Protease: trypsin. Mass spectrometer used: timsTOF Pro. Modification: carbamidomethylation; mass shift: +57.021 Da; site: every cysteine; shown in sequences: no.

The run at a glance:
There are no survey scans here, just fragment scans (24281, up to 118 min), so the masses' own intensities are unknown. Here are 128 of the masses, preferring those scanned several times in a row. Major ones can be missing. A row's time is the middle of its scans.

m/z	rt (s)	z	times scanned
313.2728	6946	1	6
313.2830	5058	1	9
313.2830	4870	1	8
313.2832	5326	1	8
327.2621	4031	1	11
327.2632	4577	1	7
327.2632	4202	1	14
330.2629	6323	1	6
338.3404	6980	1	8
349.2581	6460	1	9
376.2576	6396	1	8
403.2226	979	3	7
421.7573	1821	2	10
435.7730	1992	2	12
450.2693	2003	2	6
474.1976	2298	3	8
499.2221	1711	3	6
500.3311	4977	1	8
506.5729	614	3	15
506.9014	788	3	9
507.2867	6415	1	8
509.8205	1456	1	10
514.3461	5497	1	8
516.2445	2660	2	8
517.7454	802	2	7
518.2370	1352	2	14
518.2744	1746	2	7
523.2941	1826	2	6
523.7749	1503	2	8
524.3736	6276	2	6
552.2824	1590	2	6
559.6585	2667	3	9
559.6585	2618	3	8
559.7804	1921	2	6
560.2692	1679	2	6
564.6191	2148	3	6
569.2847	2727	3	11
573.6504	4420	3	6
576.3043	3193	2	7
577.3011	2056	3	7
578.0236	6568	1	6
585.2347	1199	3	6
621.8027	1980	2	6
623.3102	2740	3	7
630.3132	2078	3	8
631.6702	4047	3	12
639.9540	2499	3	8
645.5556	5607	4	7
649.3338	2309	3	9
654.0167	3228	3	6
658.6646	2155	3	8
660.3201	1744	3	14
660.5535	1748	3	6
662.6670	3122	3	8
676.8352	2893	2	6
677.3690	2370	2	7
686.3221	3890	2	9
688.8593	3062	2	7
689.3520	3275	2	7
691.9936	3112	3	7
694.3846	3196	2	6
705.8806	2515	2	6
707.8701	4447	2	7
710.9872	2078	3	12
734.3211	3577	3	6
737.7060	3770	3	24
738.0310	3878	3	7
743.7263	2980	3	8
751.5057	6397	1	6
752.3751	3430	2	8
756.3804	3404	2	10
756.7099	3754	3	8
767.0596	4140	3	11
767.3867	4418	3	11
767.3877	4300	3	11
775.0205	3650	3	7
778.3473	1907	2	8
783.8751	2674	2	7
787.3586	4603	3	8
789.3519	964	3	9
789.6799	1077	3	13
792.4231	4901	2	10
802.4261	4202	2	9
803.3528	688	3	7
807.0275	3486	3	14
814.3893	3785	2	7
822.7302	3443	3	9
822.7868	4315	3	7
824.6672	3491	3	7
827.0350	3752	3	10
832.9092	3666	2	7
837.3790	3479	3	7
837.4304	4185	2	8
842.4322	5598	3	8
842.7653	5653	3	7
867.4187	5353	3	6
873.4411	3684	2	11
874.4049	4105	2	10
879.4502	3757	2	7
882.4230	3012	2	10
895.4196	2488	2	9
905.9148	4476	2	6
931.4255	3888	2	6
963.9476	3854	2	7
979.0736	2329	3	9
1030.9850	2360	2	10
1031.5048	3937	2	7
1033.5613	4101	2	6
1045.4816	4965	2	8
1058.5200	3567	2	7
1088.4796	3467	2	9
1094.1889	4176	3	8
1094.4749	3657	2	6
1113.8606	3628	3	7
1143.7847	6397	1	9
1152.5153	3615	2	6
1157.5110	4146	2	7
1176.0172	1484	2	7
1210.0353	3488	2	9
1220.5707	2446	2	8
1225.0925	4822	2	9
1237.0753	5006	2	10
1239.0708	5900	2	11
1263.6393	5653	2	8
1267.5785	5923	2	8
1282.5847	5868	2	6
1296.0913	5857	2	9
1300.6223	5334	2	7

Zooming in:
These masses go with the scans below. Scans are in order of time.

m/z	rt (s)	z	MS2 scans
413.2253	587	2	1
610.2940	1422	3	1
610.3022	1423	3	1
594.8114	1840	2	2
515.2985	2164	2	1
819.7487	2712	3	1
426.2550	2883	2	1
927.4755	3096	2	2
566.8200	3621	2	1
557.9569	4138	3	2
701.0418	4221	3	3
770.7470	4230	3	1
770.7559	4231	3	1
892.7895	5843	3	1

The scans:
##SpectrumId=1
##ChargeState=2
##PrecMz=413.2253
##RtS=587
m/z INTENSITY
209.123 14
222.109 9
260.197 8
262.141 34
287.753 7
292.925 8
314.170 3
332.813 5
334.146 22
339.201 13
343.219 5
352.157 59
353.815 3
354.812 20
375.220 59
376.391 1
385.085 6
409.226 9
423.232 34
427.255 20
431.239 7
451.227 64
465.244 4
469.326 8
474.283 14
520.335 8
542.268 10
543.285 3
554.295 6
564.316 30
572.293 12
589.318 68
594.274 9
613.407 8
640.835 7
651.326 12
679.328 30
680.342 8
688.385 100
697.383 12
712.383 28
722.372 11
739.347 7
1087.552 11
Annotation:
internal-VDV: 314.170
b3-H2O: 334.146
b3: 352.157
y3: 375.220
a4: 423.232
b4: 451.227
y4: 474.283
y5-NH3: 572.293
y5: 589.318
b6: 679.328
y6: 688.385
First choice: HVDVVEK [very strong]

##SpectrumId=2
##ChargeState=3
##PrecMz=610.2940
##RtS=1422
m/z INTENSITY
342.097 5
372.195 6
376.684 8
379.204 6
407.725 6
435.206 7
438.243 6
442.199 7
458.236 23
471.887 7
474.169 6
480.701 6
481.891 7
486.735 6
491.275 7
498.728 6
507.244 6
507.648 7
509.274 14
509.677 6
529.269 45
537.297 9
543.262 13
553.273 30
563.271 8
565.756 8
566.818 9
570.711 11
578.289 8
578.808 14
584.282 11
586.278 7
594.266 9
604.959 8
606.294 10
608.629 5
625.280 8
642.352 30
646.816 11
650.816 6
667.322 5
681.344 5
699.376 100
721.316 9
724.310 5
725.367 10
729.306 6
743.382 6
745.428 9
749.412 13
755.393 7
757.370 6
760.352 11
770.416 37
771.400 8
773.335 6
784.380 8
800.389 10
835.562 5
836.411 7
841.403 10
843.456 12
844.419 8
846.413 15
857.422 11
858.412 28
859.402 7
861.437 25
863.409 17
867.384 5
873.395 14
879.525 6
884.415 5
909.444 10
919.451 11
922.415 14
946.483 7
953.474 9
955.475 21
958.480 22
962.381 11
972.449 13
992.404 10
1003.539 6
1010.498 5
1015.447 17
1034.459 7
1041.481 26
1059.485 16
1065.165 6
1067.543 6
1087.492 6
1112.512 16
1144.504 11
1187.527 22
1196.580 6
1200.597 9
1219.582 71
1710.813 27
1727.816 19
Annotation:
y4: 458.236
b10 2+: 486.735
y5: 529.269
b12 2+: 565.756
b13 2+: 594.266
b7-H2O: 606.294
y6: 642.352
y13 2+: 646.816
b14 2+: 650.816
y7: 699.376
y8: 770.416
b9: 858.412
y10-H2O: 953.474
b10: 972.449
b11-H2O: 1041.481
b11: 1059.485
b12-H2O: 1112.512
b13: 1187.527
y18-NH3: 1710.813
y18: 1727.816
First choice: TGGLAHSFSNSAGLASHSK [very strong]

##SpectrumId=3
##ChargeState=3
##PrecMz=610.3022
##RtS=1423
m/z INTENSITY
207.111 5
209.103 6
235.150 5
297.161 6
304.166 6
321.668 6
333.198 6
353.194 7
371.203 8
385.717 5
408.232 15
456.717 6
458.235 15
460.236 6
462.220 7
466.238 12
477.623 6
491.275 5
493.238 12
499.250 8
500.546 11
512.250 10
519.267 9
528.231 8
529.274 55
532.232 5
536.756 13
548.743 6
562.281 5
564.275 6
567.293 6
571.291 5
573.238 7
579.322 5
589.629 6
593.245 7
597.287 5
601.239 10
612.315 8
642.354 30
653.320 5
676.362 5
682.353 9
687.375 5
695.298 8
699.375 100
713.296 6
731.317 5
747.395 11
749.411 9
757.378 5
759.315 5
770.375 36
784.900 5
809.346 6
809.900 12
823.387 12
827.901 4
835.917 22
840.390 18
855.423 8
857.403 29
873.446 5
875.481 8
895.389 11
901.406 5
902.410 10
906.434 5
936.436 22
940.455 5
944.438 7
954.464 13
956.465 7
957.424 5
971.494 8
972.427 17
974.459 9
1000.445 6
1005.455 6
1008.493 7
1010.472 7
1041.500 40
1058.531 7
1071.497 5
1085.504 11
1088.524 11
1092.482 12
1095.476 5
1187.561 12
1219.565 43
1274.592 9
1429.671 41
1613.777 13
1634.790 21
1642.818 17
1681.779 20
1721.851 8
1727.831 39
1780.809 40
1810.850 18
Same precursor as scan 2 and at about the same time. Shared peaks include that scan's y4, y5, y6, y7 and y18.
Annotation:
y3-H2O: 353.194
y3: 371.203
y8 2+: 385.717
y4: 458.235
y5-NH3: 512.250
b6-H2O: 519.267
y5: 529.274
y6: 642.354
y7-NH3: 682.353
y7: 699.375
y17 2+: 835.917
b9-H2O: 840.390
y18-H2O 2+: 855.423
y10-NH3: 954.464
y10: 971.494
y11-NH3: 1041.500
y11: 1058.531
b13: 1187.561
y13-H2O: 1274.592
y14: 1429.671
y16: 1613.777
y18: 1727.831
First choice: TGGLAHSFSNSAGLASHSK [very strong]

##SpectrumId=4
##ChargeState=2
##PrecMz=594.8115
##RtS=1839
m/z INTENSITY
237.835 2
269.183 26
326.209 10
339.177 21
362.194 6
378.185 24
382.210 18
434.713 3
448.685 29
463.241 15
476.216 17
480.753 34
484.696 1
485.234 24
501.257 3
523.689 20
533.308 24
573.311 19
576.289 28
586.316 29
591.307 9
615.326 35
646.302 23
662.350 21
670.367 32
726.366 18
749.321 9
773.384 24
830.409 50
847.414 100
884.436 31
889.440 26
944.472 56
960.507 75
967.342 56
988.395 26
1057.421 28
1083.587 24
Annotation:
y4: 362.194
y5: 463.241
y10 2+: 480.753
y6: 591.307
y7: 662.350
b7: 726.366
y8-NH3: 773.384
y9-NH3: 830.409
y9: 847.414
b9: 884.436
y10: 960.507
First choice: DLLGQAQTGTGK [very strong]

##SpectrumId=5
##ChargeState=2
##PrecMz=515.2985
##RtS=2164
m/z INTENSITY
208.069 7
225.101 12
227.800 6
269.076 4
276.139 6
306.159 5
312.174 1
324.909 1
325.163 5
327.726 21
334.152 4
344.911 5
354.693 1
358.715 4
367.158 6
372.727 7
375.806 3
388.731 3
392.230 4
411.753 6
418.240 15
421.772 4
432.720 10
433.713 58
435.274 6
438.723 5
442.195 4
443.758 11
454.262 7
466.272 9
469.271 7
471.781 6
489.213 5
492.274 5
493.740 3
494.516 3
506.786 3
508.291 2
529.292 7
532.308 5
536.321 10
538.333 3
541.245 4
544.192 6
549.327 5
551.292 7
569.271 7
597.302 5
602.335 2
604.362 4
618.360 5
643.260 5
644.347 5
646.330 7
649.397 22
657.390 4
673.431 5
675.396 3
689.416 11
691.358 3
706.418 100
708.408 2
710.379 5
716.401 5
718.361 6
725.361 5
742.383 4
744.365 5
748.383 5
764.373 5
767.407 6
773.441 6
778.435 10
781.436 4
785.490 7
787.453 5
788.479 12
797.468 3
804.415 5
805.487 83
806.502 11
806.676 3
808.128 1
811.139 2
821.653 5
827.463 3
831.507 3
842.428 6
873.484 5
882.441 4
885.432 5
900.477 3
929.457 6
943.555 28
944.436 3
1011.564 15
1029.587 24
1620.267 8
Annotation: nothing assigned
First choice: no peptide assigned

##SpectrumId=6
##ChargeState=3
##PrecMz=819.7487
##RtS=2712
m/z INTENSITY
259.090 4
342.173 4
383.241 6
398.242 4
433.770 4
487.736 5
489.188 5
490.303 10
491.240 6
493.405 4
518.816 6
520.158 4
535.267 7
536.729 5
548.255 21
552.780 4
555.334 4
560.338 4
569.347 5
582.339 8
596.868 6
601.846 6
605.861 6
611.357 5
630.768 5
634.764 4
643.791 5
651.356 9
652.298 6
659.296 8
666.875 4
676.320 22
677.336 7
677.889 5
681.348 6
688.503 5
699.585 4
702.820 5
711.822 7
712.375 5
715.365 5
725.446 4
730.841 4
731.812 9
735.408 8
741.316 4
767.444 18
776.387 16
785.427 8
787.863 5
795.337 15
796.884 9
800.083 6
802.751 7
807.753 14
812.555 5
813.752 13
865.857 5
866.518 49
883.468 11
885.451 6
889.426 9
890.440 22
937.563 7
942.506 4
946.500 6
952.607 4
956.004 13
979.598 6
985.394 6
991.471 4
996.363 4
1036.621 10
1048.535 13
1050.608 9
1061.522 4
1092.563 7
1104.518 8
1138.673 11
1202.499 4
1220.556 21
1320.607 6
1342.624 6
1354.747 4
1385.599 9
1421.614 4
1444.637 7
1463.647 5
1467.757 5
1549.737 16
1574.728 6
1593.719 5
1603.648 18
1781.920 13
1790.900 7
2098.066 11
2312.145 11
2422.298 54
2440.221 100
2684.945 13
Annotation:
internal-NVQ: 342.173
b3: 398.242
b9 2+: 433.770
b10 2+: 490.303
y4: 491.240
b11 2+: 518.816
y5: 548.255
b12-H2O 2+: 560.338
b12 2+: 569.347
b13-NH3 2+: 611.357
y12-NH3 2+: 652.298
y6-NH3: 659.296
y6: 676.320
y13-NH3 2+: 702.820
y14-H2O 2+: 730.841
b8: 767.444
y15-NH3 2+: 787.863
precursor-H2O 3+: 813.752
b9: 866.518
y8: 889.426
b19-H2O 2+: 946.500
b10: 979.598
b11: 1036.621
b21 2+: 1048.535
y10: 1104.518
y11-NH3: 1202.499
y12: 1320.607
y13: 1421.614
b15: 1467.757
y15-NH3: 1574.728
b18: 1781.920
First choice: LRQGALAGVLGTTDNTNVQGESQK [strong]

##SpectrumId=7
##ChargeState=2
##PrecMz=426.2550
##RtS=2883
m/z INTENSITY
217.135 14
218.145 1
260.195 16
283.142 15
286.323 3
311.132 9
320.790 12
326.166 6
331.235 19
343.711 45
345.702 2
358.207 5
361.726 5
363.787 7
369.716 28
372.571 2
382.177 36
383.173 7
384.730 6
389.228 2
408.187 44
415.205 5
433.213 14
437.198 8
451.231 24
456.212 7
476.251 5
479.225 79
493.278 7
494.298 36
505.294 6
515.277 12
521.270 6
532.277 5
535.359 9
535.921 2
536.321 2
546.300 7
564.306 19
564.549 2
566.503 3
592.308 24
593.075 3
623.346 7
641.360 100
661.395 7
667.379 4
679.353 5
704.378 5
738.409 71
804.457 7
Annotation:
y2: 260.195
y3: 331.235
b3: 358.207
y6 2+: 369.716
internal-PFY: 408.187
internal-PFYA: 479.225
a4: 493.278
y4: 494.298
b4: 521.270
b5: 592.308
y5: 641.360
y6: 738.409
First choice: IPFYAIK [very strong]

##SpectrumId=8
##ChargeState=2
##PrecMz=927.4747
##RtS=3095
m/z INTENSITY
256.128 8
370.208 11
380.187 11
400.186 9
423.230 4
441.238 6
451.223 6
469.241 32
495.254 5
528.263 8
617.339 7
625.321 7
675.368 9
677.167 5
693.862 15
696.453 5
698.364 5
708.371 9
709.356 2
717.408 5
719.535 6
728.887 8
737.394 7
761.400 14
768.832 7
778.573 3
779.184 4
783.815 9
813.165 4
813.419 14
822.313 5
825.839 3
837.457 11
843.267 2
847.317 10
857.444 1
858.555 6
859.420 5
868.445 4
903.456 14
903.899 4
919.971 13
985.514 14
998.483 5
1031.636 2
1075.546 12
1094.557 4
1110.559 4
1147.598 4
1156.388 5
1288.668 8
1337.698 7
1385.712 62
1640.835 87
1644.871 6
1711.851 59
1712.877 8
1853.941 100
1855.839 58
Annotation:
internal-APS: 256.128
b5-H2O: 380.187
b6-H2O: 451.223
b6: 469.241
internal-PSAPAA: 495.254
y5: 617.339
b9: 708.371
y15 2+: 728.887
y7: 761.400
y8-NH3: 857.444
y10: 1075.546
y13: 1288.668
y14: 1385.712
y17: 1640.835
y18: 1711.851
precursor: 1853.941
First choice: AAAPSAPAAASNLSGVELEK [strong]

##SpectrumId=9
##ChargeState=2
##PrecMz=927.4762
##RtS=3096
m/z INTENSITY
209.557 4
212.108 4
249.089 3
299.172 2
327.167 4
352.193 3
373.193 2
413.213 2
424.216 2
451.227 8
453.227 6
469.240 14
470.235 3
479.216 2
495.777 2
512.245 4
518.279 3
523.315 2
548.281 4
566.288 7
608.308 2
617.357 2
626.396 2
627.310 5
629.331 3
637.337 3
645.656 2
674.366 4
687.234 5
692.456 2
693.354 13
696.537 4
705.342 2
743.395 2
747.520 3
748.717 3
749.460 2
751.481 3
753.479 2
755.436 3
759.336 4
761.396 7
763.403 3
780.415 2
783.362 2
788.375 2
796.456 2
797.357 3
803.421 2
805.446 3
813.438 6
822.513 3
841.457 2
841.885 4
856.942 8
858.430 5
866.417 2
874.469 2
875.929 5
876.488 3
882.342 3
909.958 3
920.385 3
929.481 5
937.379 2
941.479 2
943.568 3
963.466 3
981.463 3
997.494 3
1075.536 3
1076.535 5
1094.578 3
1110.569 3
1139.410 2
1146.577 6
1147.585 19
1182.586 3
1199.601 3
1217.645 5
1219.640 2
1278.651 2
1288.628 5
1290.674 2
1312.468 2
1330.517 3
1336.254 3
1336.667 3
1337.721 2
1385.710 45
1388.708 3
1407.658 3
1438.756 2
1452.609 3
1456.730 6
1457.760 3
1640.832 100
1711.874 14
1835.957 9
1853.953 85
Same precursor as scan 8 and at about the same time. The peaks in common include that scan's b6, y7, y14, y17 and y18.
Annotation:
internal-PSAPA: 424.216
b6-H2O: 451.227
b6: 469.240
internal-PAAASN: 512.245
y4: 518.279
b7-H2O: 548.281
b7: 566.288
y5: 617.357
b8: 637.337
y6: 674.366
y14 2+: 693.354
y7-H2O: 743.395
y7: 761.396
y16-H2O 2+: 763.403
b11: 866.417
y8: 874.469
b12-NH3: 963.466
b13-H2O: 1075.536
b13-NH3: 1076.535
y11: 1146.577
y12-H2O: 1199.601
y12: 1217.645
b16: 1336.667
y14: 1385.710
y15-H2O: 1438.756
y15: 1456.730
y17: 1640.832
y18: 1711.874
precursor: 1853.953
First choice: AAAPSAPAAASNLSGVELEK [strong]

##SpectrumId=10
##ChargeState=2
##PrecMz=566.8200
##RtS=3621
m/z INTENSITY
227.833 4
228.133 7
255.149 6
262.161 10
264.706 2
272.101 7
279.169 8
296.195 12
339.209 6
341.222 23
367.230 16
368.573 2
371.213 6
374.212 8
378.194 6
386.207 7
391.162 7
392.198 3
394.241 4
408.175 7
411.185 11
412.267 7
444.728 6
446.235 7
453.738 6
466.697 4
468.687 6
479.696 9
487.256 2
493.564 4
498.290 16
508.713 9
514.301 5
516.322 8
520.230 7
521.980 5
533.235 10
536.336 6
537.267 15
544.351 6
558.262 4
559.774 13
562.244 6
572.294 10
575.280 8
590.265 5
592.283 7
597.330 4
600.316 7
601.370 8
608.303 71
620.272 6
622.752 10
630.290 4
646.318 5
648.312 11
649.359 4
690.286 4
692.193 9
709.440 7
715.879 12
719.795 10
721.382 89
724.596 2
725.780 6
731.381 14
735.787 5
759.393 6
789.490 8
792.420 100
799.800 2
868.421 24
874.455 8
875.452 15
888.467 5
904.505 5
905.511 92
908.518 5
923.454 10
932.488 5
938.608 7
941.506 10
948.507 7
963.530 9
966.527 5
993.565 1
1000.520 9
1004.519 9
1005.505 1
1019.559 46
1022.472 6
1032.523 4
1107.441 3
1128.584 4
Annotation:
b2: 228.133
b3: 341.222
internal-EFN: 391.162
b4-H2O: 394.241
y4-NH3: 520.230
y4: 537.267
y5: 608.303
y6: 721.382
y7: 792.420
y8-NH3: 888.467
y8: 905.511
y9: 1019.559
First choice: LNLAIAEFNK [very strong]

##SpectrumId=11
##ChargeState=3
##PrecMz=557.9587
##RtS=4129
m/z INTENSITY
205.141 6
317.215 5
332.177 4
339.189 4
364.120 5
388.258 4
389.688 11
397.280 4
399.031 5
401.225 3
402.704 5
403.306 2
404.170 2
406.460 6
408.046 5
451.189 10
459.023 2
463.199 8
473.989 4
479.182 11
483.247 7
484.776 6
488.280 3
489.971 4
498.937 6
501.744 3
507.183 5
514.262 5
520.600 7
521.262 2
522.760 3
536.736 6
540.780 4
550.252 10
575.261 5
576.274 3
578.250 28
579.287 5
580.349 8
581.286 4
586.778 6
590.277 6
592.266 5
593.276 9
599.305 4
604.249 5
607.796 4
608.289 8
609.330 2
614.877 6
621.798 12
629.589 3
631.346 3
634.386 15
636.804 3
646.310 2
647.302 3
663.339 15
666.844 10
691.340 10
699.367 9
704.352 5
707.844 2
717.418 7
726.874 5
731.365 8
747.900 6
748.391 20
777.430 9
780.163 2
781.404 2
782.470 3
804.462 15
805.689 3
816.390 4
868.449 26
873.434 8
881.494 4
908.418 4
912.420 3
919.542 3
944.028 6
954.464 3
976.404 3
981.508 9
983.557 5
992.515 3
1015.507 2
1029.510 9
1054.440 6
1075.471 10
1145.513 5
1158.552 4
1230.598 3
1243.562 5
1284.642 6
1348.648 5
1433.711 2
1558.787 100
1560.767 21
Annotation:
y3: 317.215
y4: 388.258
internal-PEDH: 479.182
internal-PEDHV: 578.250
b5: 592.266
b10 2+: 593.276
y11 2+: 609.330
y6: 634.386
a6: 663.339
y12 2+: 666.844
b6: 691.340
y13-CH4SO 2+: 699.367
y7-CH4SO: 717.418
y13 2+: 731.365
y8: 868.449
b8-H2O: 873.434
y14: 1558.787
First choice: LPEDHVISM[+15.9949]FVAIGK [very strong]

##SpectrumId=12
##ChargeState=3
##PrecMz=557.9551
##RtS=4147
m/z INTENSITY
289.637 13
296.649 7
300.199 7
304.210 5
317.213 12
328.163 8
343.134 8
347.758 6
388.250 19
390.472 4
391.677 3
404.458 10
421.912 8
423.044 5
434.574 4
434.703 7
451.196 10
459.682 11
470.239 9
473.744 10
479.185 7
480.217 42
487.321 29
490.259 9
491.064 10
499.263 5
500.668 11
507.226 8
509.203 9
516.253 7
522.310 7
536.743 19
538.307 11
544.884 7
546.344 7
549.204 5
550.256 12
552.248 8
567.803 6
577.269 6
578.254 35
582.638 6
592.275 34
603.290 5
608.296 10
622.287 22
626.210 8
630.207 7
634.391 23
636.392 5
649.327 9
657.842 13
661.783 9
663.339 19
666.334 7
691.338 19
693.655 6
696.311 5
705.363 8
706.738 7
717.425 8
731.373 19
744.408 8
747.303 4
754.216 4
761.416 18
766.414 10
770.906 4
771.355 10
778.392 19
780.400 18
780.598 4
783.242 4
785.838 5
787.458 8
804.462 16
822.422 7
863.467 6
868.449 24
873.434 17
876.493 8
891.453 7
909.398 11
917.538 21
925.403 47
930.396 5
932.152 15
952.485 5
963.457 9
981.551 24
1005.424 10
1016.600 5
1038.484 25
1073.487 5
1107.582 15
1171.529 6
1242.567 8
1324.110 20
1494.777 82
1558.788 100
The same precursor as scan 11 and at about the same time. Recurring here: scan 11's b5, b6, y3, y4, y6, y8, y13 2+ and y14.
Annotation:
y3: 317.213
y4: 388.250
internal-PEDH: 479.185
y5: 487.321
internal-PEDHV: 578.254
b5: 592.275
y6: 634.391
y12-H2O 2+: 657.842
a6: 663.339
b6: 691.338
y7-CH4SO: 717.425
y13 2+: 731.373
y14-H2O 2+: 770.906
y8-CH4SO: 804.462
y8: 868.449
b8-H2O: 873.434
b8: 891.453
y9-CH4SO: 917.538
y9: 981.551
b9: 1038.484
y14: 1558.788
First choice: LPEDHVISM[+15.9949]FVAIGK [very strong]

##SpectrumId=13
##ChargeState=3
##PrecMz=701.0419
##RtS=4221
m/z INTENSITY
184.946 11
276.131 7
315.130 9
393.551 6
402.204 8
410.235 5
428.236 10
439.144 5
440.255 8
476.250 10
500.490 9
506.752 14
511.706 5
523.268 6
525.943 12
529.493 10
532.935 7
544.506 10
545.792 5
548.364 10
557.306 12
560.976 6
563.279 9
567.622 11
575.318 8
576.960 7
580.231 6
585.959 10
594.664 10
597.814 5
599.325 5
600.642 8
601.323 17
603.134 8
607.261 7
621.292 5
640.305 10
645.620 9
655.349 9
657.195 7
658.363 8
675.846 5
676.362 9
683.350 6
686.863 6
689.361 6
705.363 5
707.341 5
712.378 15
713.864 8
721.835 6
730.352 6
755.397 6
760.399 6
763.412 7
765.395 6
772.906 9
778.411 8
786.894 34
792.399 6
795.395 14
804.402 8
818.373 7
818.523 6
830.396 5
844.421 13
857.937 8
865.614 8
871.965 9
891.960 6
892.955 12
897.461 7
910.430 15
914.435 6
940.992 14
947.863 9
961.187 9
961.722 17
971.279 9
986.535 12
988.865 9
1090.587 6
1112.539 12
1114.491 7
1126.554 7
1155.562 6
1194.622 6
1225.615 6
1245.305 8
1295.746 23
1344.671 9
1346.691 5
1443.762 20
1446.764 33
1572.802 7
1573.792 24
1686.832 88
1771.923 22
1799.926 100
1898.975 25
Annotation:
internal-AEN: 315.130
b4: 476.250
b10 2+: 545.792
b5-H2O: 557.306
b5: 575.318
b6-H2O: 658.363
b6: 676.362
b13 2+: 686.863
y7-NH3: 712.378
b14-NH3 2+: 713.864
y15-NH3 2+: 755.397
b7-NH3: 760.399
b15 2+: 786.894
b17-NH3 2+: 891.960
b18-H2O 2+: 940.992
b10: 1090.587
b14: 1443.762
b15: 1572.802
b16: 1686.832
a17: 1771.923
b17: 1799.926
b18: 1898.975
First choice: VQFTVTTGQKGPQAENIVAL [very strong]

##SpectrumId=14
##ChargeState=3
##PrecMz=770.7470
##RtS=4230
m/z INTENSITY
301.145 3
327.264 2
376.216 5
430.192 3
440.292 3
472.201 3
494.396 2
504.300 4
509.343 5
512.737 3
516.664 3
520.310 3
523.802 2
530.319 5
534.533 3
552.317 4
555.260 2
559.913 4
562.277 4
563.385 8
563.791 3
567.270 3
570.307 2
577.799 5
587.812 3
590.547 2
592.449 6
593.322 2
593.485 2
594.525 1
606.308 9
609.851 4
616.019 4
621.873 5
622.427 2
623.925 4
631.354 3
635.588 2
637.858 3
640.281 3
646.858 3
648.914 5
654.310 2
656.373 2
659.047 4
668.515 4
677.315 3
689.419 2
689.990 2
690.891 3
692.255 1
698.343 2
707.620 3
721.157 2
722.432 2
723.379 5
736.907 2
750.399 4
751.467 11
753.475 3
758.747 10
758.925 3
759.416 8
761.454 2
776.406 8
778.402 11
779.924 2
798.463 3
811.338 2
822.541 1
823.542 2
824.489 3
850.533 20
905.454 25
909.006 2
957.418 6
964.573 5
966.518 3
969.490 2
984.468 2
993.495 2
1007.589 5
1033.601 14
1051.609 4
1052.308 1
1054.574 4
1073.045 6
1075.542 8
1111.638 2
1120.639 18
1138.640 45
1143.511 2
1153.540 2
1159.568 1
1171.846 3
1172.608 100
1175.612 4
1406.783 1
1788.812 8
Annotation:
y4: 376.216
internal-EVNS: 430.192
b5: 509.343
y12-H2O 2+: 577.799
y6: 606.308
b6: 622.427
b13-H2O 2+: 637.858
b13 2+: 646.858
b7: 751.467
b15-H2O 2+: 758.925
b15-NH3 2+: 759.416
y8: 776.406
a8: 822.541
b8: 850.533
y9: 905.454
b9: 964.573
b10-H2O: 1033.601
b10: 1051.609
y11: 1075.542
b11-H2O: 1120.639
b11: 1138.640
y12: 1172.608
First choice: KGPLLLEVNSSPGLEGIETATGK [very strong]

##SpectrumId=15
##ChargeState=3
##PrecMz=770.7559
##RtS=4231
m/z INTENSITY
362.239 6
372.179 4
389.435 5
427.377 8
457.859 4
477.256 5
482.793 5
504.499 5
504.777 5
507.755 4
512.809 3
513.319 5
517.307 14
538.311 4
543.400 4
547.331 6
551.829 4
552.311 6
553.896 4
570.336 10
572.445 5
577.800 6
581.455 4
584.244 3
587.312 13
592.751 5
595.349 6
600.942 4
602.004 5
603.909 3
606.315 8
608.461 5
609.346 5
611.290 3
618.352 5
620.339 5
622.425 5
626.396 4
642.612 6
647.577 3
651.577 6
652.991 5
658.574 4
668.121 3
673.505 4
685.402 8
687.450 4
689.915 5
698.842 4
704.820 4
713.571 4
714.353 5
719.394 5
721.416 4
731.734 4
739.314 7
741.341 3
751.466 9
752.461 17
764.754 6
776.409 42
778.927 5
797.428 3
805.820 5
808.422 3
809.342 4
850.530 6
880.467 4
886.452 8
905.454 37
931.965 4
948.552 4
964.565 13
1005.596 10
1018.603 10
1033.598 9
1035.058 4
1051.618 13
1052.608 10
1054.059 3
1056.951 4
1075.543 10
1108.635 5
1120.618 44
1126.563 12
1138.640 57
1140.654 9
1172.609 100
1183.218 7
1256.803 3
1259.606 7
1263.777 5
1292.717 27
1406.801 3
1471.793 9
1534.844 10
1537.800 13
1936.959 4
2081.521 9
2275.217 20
Same precursor as scan 14 and at about the same time. Shared peaks include scan 14's b9, b10, b11, y6, y8, y9, y11 and y12.
Annotation:
y5: 477.256
b9 2+: 482.793
b10-H2O 2+: 517.307
y12-H2O 2+: 577.800
y6: 606.315
b12-H2O 2+: 609.346
b12 2+: 618.352
b6: 622.425
y7: 719.394
b7: 751.466
precursor-H2O 3+: 764.754
y8: 776.409
b8: 850.530
y9: 905.454
b9: 964.565
b10-H2O: 1033.598
b10: 1051.618
b21 2+: 1054.059
y11: 1075.543
b11-H2O: 1120.618
b11: 1138.640
y12: 1172.609
b13: 1292.717
b15: 1534.844
First choice: KGPLLLEVNSSPGLEGIETATGK [very strong]

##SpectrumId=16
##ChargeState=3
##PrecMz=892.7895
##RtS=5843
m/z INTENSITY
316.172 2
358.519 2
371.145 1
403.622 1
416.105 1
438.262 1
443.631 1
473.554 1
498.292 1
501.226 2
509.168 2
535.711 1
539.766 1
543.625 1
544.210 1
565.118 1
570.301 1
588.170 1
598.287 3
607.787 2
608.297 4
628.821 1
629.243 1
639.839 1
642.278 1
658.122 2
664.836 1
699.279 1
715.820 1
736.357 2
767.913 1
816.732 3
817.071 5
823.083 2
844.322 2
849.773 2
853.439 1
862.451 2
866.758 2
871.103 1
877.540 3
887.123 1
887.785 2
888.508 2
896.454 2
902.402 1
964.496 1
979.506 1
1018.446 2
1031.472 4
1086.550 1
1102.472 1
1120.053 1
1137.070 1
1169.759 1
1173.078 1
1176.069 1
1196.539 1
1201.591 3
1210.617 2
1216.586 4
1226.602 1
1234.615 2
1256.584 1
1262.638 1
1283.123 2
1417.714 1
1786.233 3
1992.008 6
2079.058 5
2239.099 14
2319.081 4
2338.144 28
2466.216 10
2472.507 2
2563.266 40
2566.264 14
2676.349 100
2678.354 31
Annotation:
y11 2+: 639.839
precursor-NH3 3+: 887.123
y16 2+: 896.454
y8: 979.506
y20 2+: 1120.053
b11-H2O: 1196.539
y18: 1992.008
y19: 2079.058
y20: 2239.099
y21: 2338.144
y22: 2466.216
y23: 2563.266
precursor: 2676.349
First choice: IPQVCSSLEEALAALDADREFLTK [strong]

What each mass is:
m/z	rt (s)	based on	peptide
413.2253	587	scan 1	HVDVVEK
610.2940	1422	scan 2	TGGLAHSFSNSAGLASHSK
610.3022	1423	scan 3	TGGLAHSFSNSAGLASHSK
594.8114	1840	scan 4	DLLGQAQTGTGK
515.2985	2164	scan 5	unassigned
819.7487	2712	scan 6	LRQGALAGVLGTTDNTNVQGESQK
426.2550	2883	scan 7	IPFYAIK
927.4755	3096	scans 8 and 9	AAAPSAPAAASNLSGVELEK
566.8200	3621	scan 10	LNLAIAEFNK
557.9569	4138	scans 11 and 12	LPEDHVISM[+15.9949]FVAIGK
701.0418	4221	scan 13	VQFTVTTGQKGPQAENIVAL
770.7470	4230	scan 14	KGPLLLEVNSSPGLEGIETATGK
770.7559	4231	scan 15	KGPLLLEVNSSPGLEGIETATGK
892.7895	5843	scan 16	IPQVCSSLEEALAALDADREFLTK